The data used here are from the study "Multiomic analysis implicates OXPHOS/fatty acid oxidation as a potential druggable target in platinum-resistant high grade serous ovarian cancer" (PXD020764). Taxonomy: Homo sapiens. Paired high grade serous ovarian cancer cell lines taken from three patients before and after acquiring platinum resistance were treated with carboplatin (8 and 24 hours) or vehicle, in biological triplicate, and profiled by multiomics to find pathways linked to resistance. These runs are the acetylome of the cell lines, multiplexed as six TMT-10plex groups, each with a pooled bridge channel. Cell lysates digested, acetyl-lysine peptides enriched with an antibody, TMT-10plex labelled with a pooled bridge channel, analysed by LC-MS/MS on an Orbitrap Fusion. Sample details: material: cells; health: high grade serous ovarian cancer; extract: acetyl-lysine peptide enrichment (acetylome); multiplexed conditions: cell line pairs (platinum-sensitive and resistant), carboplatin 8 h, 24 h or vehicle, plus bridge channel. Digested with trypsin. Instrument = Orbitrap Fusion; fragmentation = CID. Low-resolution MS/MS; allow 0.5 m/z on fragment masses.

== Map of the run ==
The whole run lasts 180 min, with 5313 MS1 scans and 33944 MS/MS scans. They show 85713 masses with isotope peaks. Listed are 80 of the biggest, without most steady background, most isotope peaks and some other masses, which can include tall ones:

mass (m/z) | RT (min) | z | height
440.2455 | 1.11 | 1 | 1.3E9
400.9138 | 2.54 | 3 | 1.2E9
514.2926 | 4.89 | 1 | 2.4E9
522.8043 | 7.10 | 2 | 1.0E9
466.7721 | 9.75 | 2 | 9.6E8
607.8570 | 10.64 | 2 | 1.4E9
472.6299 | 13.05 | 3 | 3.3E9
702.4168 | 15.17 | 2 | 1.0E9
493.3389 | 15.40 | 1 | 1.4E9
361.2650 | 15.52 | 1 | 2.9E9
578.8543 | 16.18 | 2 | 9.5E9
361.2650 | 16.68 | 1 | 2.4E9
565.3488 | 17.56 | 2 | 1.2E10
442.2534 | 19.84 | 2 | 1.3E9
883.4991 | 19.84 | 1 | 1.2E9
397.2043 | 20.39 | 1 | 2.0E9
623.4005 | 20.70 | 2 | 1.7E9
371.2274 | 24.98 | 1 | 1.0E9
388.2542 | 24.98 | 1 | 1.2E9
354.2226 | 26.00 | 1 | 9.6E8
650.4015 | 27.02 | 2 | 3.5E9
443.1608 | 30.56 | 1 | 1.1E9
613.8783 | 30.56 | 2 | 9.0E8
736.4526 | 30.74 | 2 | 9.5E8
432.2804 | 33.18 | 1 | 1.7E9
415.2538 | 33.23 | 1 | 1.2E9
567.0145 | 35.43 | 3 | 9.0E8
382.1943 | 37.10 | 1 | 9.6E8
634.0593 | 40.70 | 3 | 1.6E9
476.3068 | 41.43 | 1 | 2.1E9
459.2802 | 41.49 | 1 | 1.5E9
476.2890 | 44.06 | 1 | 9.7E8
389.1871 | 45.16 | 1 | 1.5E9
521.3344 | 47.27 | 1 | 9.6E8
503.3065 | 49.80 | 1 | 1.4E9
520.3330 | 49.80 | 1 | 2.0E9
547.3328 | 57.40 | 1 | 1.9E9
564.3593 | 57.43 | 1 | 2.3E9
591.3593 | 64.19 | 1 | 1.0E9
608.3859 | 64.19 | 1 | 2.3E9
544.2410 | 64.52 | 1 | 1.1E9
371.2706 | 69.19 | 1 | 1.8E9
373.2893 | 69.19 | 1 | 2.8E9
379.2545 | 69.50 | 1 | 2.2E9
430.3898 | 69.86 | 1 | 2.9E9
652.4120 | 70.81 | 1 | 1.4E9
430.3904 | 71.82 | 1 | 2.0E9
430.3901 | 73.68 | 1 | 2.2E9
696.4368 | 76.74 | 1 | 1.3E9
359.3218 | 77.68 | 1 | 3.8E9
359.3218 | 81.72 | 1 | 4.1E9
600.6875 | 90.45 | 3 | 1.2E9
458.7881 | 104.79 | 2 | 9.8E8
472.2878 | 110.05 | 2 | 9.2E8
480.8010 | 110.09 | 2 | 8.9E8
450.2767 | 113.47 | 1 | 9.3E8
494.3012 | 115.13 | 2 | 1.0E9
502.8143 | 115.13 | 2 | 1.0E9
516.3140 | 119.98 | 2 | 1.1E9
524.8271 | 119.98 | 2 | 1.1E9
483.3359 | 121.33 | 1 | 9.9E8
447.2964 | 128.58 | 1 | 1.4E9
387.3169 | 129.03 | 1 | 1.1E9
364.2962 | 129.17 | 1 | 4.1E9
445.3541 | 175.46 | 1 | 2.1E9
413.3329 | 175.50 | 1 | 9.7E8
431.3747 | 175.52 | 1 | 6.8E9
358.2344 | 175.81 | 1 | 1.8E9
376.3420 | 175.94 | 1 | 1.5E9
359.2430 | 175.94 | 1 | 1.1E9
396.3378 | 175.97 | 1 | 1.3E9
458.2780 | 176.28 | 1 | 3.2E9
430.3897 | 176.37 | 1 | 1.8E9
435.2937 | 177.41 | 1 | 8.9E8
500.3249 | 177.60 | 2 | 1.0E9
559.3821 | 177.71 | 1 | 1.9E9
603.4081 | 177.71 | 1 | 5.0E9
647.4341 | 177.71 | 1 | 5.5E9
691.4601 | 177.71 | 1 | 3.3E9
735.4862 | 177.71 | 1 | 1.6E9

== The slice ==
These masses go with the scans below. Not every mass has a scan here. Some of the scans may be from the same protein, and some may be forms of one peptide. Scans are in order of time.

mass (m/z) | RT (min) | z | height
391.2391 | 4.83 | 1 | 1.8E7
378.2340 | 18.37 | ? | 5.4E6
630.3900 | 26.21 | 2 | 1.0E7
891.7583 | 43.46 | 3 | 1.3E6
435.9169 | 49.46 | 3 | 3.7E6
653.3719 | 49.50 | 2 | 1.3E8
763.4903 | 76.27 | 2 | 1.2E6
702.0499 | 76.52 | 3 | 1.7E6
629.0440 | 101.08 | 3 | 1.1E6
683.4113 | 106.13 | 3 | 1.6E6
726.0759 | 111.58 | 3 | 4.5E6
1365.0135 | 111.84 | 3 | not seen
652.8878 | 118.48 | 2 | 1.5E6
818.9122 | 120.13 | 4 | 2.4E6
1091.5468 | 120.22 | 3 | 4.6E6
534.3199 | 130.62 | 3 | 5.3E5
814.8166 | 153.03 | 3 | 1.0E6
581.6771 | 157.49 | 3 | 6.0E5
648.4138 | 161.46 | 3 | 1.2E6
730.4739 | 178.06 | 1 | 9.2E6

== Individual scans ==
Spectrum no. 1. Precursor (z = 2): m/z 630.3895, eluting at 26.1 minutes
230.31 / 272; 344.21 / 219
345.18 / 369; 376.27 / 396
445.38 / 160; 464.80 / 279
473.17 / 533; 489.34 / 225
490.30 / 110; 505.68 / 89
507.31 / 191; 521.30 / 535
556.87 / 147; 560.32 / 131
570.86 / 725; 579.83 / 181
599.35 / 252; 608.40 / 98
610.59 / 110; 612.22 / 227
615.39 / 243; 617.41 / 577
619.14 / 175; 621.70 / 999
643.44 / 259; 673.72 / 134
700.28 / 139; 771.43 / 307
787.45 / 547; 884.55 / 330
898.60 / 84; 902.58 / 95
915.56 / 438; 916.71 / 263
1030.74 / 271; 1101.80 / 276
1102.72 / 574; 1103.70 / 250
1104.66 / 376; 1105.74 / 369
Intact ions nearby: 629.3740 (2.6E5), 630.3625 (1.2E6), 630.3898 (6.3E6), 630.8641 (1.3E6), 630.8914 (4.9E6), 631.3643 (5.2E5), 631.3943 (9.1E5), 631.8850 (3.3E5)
Assignments: 344.21 = b1, 376.27 = y1, 445.38 = a2, 473.17 = b2, 489.34 = y2, 560.32 = y3, 615.39 = a3, 617.41 = y4, 621.70 = p-H2O(2+), 643.44 = b3, 700.28 = b4, 771.43 = b5, 787.45 = y5, 884.55 = b6, 898.60 = y6-H2O
Best candidate: [TMT6plex]-NEK[Acetyl]GALK[TMT6plex] (0.99)
From: Hepatoma-derived growth factor (HDGF, P51858)

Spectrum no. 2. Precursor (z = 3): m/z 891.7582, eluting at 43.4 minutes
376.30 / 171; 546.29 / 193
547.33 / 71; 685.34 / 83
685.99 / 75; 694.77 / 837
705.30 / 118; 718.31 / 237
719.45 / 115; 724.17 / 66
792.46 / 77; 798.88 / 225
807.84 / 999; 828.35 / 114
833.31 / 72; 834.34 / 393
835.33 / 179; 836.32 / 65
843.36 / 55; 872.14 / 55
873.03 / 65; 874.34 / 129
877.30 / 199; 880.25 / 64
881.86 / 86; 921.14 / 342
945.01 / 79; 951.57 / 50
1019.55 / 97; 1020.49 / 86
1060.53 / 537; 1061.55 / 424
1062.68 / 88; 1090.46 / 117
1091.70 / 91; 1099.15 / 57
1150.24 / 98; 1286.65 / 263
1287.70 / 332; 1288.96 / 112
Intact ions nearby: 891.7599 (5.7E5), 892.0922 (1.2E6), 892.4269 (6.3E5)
Assignments: 376.30 = y1, 546.29 = y2, 547.33 = y2 M+1, 685.34 = y11-H2O(2+), 694.77 = y11(2+), 705.30 = b4, 718.31 = y4, 719.45 = y4 M+1, 792.46 = b12(2+), 798.88 = y13-NH3(2+) or y13-H2O(2+), 807.84 = y13(2+), 828.35 = b13(2+), 833.31 = y5, 834.34 = b5, 835.33 = b5 M+1, 872.14 = y14(2+), 921.14 = b15(2+), 1019.55 = y7, 1060.53 = b7, 1061.55 = b7 M+1, 1090.46 = y8, 1099.15 = y18(2+), 1286.65 = b9
Best candidate: [TMT6plex]-SC[Carbamidomethyl]VEEPEPEPEAAEGDGDK[Acetyl]K[TMT6plex] (0.99)
From: Hepatoma-derived growth factor (HDGF, P51858)

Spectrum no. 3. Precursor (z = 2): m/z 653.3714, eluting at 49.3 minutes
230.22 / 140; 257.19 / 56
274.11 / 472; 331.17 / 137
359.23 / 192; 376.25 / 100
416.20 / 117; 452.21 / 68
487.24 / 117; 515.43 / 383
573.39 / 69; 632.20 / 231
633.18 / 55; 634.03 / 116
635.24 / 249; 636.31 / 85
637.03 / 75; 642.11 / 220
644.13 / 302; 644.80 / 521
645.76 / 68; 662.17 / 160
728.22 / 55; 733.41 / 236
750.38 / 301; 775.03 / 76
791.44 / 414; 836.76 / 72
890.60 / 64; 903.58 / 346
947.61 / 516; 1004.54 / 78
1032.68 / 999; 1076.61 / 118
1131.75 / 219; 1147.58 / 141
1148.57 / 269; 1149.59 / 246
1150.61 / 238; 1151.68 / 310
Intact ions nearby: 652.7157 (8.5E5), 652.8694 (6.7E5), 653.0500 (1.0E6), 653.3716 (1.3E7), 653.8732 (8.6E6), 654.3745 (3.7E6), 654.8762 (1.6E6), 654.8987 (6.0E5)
Assignments: 257.19 = y2-NH3, 274.11 = y2, 331.17 = a1, 359.23 = b1, 416.20 = b2, 452.21 = b6(2+), 487.24 = a3, 515.43 = b3, 573.39 = y4, 644.80 = p-H2O(2+), 662.17 = b4, 733.41 = b5, 791.44 = y6, 890.60 = y7, 903.58 = b6, 947.61 = y8, 1004.54 = a7, 1032.68 = b7, 1131.75 = b8
Best candidate: [TMT6plex]-EGVFAK[Acetyl]EVR (0.99)
From: Fatty acid synthase (FASN, P49327)

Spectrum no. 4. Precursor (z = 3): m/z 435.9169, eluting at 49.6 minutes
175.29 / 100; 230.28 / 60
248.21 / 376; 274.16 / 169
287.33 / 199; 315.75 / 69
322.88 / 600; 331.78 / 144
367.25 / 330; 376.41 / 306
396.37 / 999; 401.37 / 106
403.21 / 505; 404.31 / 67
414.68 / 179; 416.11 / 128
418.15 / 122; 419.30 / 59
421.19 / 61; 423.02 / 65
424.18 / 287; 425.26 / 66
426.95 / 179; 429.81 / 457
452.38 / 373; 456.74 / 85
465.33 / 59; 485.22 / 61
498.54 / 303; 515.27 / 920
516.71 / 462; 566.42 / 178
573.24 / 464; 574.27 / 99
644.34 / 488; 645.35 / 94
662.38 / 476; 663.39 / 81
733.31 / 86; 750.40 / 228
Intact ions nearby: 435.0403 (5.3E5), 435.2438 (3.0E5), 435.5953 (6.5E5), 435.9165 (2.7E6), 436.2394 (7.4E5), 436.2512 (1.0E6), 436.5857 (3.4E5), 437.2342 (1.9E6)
Same neutral mass as scan 3, at another charge and at about the same time. Shared peaks include that scan's b2, b3, b4, b5, b6(2+), y2 and y4.
Assignments: 274.16 = y2, 287.33 = y4(2+), 322.88 = y5(2+), 331.78 = b4(2+), 367.25 = b5(2+), 396.37 = y6(2+), 403.21 = y3, 404.31 = y3 M+1, 416.11 = b2, 429.81 = p-H2O(3+), 452.38 = b6(2+), 465.33 = y8-H2O(2+), 515.27 = b3, 516.71 = b7(2+), 566.42 = b8(2+), 573.24 = y4, 574.27 = y4 M+1, 644.34 = y5, 645.35 = y5 M+1, 662.38 = b4, 663.39 = b4 M+1, 733.31 = b5
Best candidate: [TMT6plex]-EGVFAK[Acetyl]EVR (0.99)
From: Fatty acid synthase (FASN, P49327)

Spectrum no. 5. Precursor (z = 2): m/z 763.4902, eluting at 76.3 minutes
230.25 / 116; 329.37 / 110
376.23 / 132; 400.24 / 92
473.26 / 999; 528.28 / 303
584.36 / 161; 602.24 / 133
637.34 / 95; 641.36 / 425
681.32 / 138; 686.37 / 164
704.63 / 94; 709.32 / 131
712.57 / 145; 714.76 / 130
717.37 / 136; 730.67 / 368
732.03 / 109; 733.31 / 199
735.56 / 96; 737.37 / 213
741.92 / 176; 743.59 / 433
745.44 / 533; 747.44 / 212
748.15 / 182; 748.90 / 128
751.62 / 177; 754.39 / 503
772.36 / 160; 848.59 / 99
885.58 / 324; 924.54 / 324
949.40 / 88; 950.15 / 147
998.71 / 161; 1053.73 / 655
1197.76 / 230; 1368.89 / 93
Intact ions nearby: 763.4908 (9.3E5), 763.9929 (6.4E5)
Assignments: 329.37 = b1, 376.23 = y1, 400.24 = b2, 473.26 = y2, 528.28 = b3, 584.36 = y3-H2O, 602.24 = y3, 641.36 = b4, 737.37 = b5-NH3, 772.36 = y4, 885.58 = y5, 924.54 = b6, 998.71 = y6, 1053.73 = b7, 1197.76 = y8
Best candidate: [TMT6plex]-VAQILK[Acetyl]EPK[TMT6plex] (0.99)
From: ATP synthase peripheral stalk subunit OSCP, mitochondrial (ATP5PO, P48047)

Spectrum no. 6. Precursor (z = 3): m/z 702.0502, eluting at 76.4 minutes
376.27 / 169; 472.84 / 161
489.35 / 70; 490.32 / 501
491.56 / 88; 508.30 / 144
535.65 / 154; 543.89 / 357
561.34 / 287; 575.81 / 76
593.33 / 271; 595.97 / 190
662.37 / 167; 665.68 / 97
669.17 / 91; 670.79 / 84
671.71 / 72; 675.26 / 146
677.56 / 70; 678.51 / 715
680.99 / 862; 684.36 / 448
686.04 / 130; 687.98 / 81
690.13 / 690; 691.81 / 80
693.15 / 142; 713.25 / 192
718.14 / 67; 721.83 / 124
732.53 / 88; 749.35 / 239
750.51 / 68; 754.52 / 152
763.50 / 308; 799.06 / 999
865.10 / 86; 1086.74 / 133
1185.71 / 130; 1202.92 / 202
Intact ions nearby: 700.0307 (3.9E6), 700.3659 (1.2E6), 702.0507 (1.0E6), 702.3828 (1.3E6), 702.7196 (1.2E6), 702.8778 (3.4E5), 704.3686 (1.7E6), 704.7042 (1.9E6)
Assignments: 376.27 = y1, 472.84 = b6(2+), 490.32 = y2, 508.30 = b7(2+), 543.89 = b8(2+), 561.34 = y3, 593.33 = b9(2+), 662.37 = y4, 678.51 = b10(2+), 721.83 = b11(2+), 749.35 = y5, 763.50 = b12-H2O(2+), 799.06 = b13-H2O(2+), 865.10 = b14(2+), 1185.71 = b9
Best candidate: [TMT6plex]-IDEMPEAAVK[Acetyl]STANK[TMT6plex] (0.99)
From: Hepatoma-derived growth factor (HDGF, P51858)

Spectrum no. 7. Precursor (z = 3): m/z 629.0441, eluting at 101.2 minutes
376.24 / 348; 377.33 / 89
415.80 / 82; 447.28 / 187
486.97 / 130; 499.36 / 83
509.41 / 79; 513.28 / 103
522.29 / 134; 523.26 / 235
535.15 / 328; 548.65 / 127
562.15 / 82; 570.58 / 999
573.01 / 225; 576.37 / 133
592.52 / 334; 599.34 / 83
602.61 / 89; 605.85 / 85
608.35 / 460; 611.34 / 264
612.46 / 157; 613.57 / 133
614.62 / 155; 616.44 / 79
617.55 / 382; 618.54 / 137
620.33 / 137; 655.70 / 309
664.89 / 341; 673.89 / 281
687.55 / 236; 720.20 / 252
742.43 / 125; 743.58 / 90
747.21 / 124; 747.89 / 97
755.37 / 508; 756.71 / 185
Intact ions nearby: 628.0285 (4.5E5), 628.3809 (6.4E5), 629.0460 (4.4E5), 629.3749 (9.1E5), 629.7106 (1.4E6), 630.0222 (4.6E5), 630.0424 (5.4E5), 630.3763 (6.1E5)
Assignments: 376.24 = y1, 377.33 = y1 M+1, 447.28 = y2, 499.36 = b7(2+), 509.41 = y8(2+), 535.15 = b8(2+), 570.58 = b9(2+), 576.37 = y3, 616.44 = y4-NH3, 655.70 = b11(2+), 720.20 = b12(2+), 755.37 = b5 or b13(2+)
Best candidate: [TMT6plex]-GQVAK[Acetyl]LEAALGEAK[TMT6plex] (0.98)
From: Prelamin-A/C (LMNA, P02545)

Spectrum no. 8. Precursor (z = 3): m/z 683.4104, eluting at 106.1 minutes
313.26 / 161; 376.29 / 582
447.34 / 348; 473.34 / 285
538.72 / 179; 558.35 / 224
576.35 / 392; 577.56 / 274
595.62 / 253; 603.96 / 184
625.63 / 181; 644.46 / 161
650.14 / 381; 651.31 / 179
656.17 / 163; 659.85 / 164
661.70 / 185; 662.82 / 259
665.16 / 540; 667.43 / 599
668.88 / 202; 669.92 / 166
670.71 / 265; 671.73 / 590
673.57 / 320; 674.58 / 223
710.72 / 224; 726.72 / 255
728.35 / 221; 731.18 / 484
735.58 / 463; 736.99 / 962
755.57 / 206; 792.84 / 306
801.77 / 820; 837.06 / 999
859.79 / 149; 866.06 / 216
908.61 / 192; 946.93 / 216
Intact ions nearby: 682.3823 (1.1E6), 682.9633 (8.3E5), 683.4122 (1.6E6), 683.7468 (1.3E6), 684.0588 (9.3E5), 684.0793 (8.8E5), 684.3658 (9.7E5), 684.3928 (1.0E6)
Assignments: 376.29 = y1, 447.34 = y2, 538.72 = b8(2+), 558.35 = y3-H2O, 576.35 = y3, 595.62 = b9(2+), 801.77 = b12(2+), 837.06 = b13(2+)
Best candidate: [TMT6plex]-SFLSQGQVLK[Acetyl]LEAK[TMT6plex] (0.99)
From: ATP synthase peripheral stalk subunit OSCP, mitochondrial (ATP5PO, P48047)

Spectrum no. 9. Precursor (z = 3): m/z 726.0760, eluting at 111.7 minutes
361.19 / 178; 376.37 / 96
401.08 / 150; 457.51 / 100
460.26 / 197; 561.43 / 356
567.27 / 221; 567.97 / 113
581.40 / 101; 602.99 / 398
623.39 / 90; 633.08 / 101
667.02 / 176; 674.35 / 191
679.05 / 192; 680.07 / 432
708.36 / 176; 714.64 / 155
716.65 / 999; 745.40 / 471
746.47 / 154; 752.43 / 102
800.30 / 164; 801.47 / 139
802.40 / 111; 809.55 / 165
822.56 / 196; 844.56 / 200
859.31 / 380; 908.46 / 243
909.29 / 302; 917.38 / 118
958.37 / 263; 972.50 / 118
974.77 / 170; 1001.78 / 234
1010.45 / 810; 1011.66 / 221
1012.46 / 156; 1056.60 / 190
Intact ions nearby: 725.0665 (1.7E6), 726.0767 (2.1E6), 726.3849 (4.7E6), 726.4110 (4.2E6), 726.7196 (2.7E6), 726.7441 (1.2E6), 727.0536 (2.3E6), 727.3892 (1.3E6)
Assignments: 361.19 = y3, 460.26 = y4, 567.27 = b7(2+), 602.99 = b8(2+), 667.02 = b9(2+), 674.35 = y6, 716.65 = b10(2+), 745.40 = y7, 746.47 = y7 M+1, 809.55 = b12(2+), 844.56 = y8, 859.31 = b13(2+), 908.46 = b14(2+) or y16-H2O(2+), 917.38 = y16(2+), 972.50 = y9, 1001.78 = b16(2+)
Best candidate: [TMT6plex]-LYTLQDK[Acetyl]AQVADVVVSR (0.99)
From: Fatty acid synthase (FASN, P49327)

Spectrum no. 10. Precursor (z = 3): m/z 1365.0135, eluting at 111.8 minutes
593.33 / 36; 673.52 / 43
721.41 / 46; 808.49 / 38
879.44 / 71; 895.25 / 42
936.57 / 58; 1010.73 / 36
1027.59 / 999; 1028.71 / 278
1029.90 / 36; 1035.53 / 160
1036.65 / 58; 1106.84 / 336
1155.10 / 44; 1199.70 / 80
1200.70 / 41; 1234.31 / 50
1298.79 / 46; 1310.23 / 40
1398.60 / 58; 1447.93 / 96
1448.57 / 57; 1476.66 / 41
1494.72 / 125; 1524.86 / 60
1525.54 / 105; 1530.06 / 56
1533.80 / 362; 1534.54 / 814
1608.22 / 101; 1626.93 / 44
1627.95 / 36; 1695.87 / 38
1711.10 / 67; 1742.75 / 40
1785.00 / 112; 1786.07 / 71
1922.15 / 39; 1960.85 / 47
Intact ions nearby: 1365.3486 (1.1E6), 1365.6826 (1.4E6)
Assignments: 593.33 = b3, 673.52 = y6, 721.41 = b4, 808.49 = b5, 879.44 = b6, 936.57 = b7, 1010.73 = y9-NH3, 1027.59 = y9, 1028.71 = y9 M+1, 1035.53 = b8, 1036.65 = b8 M+1, 1106.84 = b9, 1155.10 = b19(2+), 1199.70 = y11, 1200.70 = y11 M+1, 1234.31 = b21(2+), 1298.79 = y12, 1398.60 = b24(2+), 1447.93 = b25(2+), 1476.66 = b26(2+), 1524.86 = b27-H2O(2+), 1530.06 = y28(2+), 1533.80 = b27(2+), 1608.22 = y30(2+), 1626.93 = y15, 1627.95 = y15 M+1, 1695.87 = b14, 1785.00 = y17, 1786.07 = y17 M+1, 1922.15 = y18
Best candidate: [TMT6plex]-SLYQSAGVAPESFEYIEAHGTGTK[Acetyl]VGDPQELNGITR (0.90)
From: Fatty acid synthase (FASN, P49327)

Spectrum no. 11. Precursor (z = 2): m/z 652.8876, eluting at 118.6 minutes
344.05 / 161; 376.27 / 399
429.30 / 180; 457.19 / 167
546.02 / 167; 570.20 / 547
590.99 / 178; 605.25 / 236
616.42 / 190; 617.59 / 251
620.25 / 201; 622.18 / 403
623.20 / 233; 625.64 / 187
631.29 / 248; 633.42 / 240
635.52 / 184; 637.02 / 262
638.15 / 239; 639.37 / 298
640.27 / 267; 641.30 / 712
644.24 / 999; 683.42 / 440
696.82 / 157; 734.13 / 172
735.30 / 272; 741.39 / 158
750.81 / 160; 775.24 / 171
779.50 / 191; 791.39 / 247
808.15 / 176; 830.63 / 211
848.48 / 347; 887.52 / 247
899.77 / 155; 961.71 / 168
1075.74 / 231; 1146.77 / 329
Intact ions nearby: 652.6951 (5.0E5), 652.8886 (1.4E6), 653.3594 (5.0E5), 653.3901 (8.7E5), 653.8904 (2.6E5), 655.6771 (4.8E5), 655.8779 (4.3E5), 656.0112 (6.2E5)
Assignments: 344.05 = b1, 429.30 = a2, 457.19 = b2, 570.20 = b3, 605.25 = y5-NH3, 622.18 = y5, 644.24 = p-H2O(2+), 683.42 = b4, 735.30 = y6, 830.63 = b5, 848.48 = y7, 887.52 = b6
Best candidate: [TMT6plex]-NLLIFGWGR (0.99)
From: Chromodomain-helicase-DNA-binding protein 6 (CHD6, Q8TD26)

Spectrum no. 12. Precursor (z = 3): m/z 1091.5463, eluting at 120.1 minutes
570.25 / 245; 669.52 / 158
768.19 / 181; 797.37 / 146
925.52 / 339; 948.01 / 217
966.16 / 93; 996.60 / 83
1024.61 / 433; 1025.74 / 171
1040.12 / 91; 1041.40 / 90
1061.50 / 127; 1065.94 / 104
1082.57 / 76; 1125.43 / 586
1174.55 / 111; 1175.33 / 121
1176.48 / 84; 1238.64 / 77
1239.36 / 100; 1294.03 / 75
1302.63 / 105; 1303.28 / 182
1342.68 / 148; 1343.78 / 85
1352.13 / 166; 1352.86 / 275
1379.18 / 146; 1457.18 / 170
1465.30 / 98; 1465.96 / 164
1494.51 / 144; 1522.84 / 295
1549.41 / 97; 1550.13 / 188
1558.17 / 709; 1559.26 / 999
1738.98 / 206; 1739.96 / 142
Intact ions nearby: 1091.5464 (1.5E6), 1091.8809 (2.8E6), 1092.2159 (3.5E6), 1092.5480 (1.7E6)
Assignments: 570.25 = b4, 669.52 = b5, 768.19 = b13(2+), 797.37 = b6, 925.52 = b7, 948.01 = y15(2+), 966.16 = b16(2+), 996.60 = a8 or y26(3+), 1024.61 = b8, 1025.74 = b8 M+1, 1041.40 = y17(2+), 1082.57 = y9, 1125.43 = y19(2+), 1174.55 = y20(2+), 1238.64 = y21(2+), 1302.63 = y22(2+), 1342.68 = y11, 1343.78 = y11 M+1, 1352.13 = y23(2+), 1465.30 = y25(2+), 1550.13 = b26(2+), 1738.98 = y14, 1739.96 = y14 M+1
Best candidate: [TMT6plex]-GGPEVQQVPAGERPLWFIC[Carbamidomethyl]SGMGTQWR (0.99)
From: Fatty acid synthase (FASN, P49327)

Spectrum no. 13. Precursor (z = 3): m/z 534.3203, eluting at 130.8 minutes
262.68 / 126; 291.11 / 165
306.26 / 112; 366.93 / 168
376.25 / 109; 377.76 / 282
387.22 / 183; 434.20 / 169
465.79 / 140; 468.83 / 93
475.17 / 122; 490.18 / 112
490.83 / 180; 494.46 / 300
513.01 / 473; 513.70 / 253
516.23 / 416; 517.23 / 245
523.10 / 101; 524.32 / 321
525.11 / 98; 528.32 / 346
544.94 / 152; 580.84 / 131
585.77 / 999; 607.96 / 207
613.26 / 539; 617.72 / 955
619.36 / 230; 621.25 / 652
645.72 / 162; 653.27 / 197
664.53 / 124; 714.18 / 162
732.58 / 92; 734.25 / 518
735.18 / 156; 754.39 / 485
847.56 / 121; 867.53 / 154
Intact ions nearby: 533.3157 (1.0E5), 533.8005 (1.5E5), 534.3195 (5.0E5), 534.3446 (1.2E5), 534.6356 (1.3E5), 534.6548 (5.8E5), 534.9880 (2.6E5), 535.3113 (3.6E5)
Assignments: 262.68 = y4(2+), 377.76 = y6(2+), 387.22 = y3, 434.20 = y7(2+), 465.79 = b6-H2O(2+), 490.18 = b2, 490.83 = y8(2+), 524.32 = y4, 528.32 = p-H2O(3+), 607.96 = b8(2+), 613.26 = y10(2+), 621.25 = b3, 653.27 = y5, 664.53 = b9(2+), 714.18 = b10(2+), 734.25 = b4, 735.18 = b4 M+1, 754.39 = y6, 847.56 = b5, 867.53 = y7
Best candidate: [TMT6plex]-FIMILTEHLVR (0.99)
From: Nuclear cap-binding protein subunit 1 (NCBP1, Q09161)

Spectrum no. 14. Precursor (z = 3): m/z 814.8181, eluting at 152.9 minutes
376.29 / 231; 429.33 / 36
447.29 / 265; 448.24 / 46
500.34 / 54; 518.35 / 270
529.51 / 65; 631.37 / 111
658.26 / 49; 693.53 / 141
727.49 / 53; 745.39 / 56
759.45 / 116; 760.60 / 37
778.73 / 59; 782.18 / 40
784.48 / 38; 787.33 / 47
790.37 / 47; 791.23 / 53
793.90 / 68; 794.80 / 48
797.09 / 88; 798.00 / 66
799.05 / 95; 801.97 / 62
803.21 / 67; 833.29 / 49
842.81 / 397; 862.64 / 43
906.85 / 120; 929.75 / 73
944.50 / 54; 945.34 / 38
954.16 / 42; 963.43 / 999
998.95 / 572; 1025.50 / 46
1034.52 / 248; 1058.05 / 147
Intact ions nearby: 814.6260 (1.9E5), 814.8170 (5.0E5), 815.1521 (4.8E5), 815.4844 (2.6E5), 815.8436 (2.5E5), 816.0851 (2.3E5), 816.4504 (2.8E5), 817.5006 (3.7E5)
Assignments: 376.29 = y1, 429.33 = y2-H2O, 447.29 = y2, 448.24 = y2 M+1, 518.35 = y3, 631.37 = y4, 658.26 = b4, 693.53 = y10(2+) or b11(2+), 727.49 = b5-H2O, 745.39 = b5, 759.45 = y5, 760.60 = y5 M+1, 842.81 = b13(2+), 906.85 = b14(2+), 944.50 = b7, 945.34 = b7 M+1, 963.43 = b15(2+), 998.95 = b16(2+), 1034.52 = b17(2+)
Best candidate: [TMT6plex]-IDSLSAQLSQLQK[Acetyl]QLAAK[TMT6plex] (0.99)
From: Prelamin-A/C (LMNA, P02545)

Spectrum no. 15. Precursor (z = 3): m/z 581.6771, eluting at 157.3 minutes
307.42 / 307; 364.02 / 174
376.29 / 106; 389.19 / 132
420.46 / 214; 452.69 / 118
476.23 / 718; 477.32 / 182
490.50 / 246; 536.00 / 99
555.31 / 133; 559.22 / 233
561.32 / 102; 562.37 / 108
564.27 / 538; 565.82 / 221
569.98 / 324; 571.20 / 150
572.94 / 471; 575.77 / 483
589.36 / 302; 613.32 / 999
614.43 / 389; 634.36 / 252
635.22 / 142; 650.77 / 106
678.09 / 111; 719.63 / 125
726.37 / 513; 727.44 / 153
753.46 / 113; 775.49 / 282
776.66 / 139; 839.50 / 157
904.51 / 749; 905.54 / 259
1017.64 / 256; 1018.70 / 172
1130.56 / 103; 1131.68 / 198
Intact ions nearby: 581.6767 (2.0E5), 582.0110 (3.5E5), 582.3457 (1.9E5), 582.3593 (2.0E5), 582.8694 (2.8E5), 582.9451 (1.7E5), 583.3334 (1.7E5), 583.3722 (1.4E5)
Assignments: 307.42 = y5(2+), 364.02 = y6(2+), 389.19 = y3, 420.46 = y7(2+), 476.23 = y4, 477.32 = y4 M+1, 561.32 = a3, 565.82 = b7(2+), 575.77 = p-H2O(3+), 589.36 = b3, 613.32 = y5, 614.43 = y5 M+1, 634.36 = b8(2+), 678.09 = b9(2+), 719.63 = b10-H2O(2+), 726.37 = y6, 727.44 = y6 M+1, 775.49 = b4, 776.66 = b4 M+1, 839.50 = y7, 904.51 = b5, 905.54 = b5 M+1, 1017.64 = b6, 1018.70 = b6 M+1, 1130.56 = b7
Best candidate: [TMT6plex]-LFVWEILHSTIR (0.99)
From: Nuclear cap-binding protein subunit 1 (NCBP1, Q09161)

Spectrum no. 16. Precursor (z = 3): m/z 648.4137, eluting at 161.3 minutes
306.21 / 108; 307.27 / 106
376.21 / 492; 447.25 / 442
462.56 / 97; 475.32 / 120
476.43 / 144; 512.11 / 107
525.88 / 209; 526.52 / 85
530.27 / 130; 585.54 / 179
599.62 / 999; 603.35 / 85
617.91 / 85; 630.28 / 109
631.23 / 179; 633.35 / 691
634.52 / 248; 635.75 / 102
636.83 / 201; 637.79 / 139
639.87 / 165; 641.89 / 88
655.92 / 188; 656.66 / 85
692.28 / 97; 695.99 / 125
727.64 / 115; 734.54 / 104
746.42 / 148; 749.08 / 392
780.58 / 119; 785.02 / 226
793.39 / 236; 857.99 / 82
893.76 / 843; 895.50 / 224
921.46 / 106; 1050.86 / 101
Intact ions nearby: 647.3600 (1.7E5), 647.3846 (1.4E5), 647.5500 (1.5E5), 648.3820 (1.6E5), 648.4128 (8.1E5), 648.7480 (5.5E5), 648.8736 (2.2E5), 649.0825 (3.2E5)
Assignments: 376.21 = y1, 447.25 = y2, 476.43 = b6(2+), 525.88 = b7(2+), 599.62 = b8(2+), 633.35 = y3, 634.52 = y3 M+1, 655.92 = b9(2+), 746.42 = y4, 749.08 = b10(2+)
Best candidate: [TMT6plex]-ELRPLLVFIWAK[TMT6plex] (0.99)
From: Regulatory-associated protein of mTOR (RPTOR, Q8N122)

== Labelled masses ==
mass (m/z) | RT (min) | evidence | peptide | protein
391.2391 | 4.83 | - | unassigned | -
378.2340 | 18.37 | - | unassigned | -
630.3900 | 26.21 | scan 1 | [TMT6plex]-NEK[Acetyl]GALK[TMT6plex] | HDGF
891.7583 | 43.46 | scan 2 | [TMT6plex]-SC[Carbamidomethyl]VEEPEPEPEAAEGDGDK[Acetyl]K[TMT6plex] | HDGF
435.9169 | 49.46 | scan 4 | [TMT6plex]-EGVFAK[Acetyl]EVR | FASN
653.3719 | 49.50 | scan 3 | [TMT6plex]-EGVFAK[Acetyl]EVR | FASN
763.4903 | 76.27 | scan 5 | [TMT6plex]-VAQILK[Acetyl]EPK[TMT6plex] | ATP5PO
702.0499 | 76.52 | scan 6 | [TMT6plex]-IDEMPEAAVK[Acetyl]STANK[TMT6plex] | HDGF
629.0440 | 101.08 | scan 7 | [TMT6plex]-GQVAK[Acetyl]LEAALGEAK[TMT6plex] | LMNA
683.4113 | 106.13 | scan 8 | [TMT6plex]-SFLSQGQVLK[Acetyl]LEAK[TMT6plex] | ATP5PO
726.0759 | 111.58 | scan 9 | [TMT6plex]-LYTLQDK[Acetyl]AQVADVVVSR | FASN
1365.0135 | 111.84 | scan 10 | [TMT6plex]-SLYQSAGVAPESFEYIEAHGTGTK[Acetyl]VGDPQELNGITR | FASN
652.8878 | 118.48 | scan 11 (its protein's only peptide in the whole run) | [TMT6plex]-NLLIFGWGR | CHD6 (rests on one peptide)
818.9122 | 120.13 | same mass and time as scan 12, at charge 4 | [TMT6plex]-GGPEVQQVPAGERPLWFIC[Carbamidomethyl]SGMGTQWR | FASN
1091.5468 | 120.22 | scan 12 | [TMT6plex]-GGPEVQQVPAGERPLWFIC[Carbamidomethyl]SGMGTQWR | FASN
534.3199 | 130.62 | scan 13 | [TMT6plex]-FIMILTEHLVR | NCBP1
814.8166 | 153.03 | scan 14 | [TMT6plex]-IDSLSAQLSQLQK[Acetyl]QLAAK[TMT6plex] | LMNA
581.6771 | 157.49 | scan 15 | [TMT6plex]-LFVWEILHSTIR | NCBP1
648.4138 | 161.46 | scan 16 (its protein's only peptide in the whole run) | [TMT6plex]-ELRPLLVFIWAK[TMT6plex] | RPTOR (rests on one peptide)
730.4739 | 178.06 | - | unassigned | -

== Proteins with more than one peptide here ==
- Scans 1, 2 and 6: 3 peptides of Hepatoma-derived growth factor (HDGF, P51858). These scans cover residues 30-44, 107-126 and 149-155 of its 240 residues.
- Scans 3, 4, 9, 10 and 12: 4 peptides of Fatty acid synthase (FASN, P49327). These scans cover residues 275-310, 478-504, 668-676 and 1066-1082 of its 2511 residues.
- Scans 5 and 8: 2 peptides of ATP synthase peripheral stalk subunit OSCP, mitochondrial (ATP5PO, P48047). These scans cover residues 65-73 and 163-176 of its 213 residues.
- Scans 7 and 14: 2 peptides of Prelamin-A/C (LMNA, P02545). These scans cover residues 167-180 and 299-316 of its 664 residues.
- Scans 13 and 15: 2 peptides of Nuclear cap-binding protein subunit 1 (NCBP1, Q09161). These scans cover residues 635-646 and 717-727 of its 790 residues.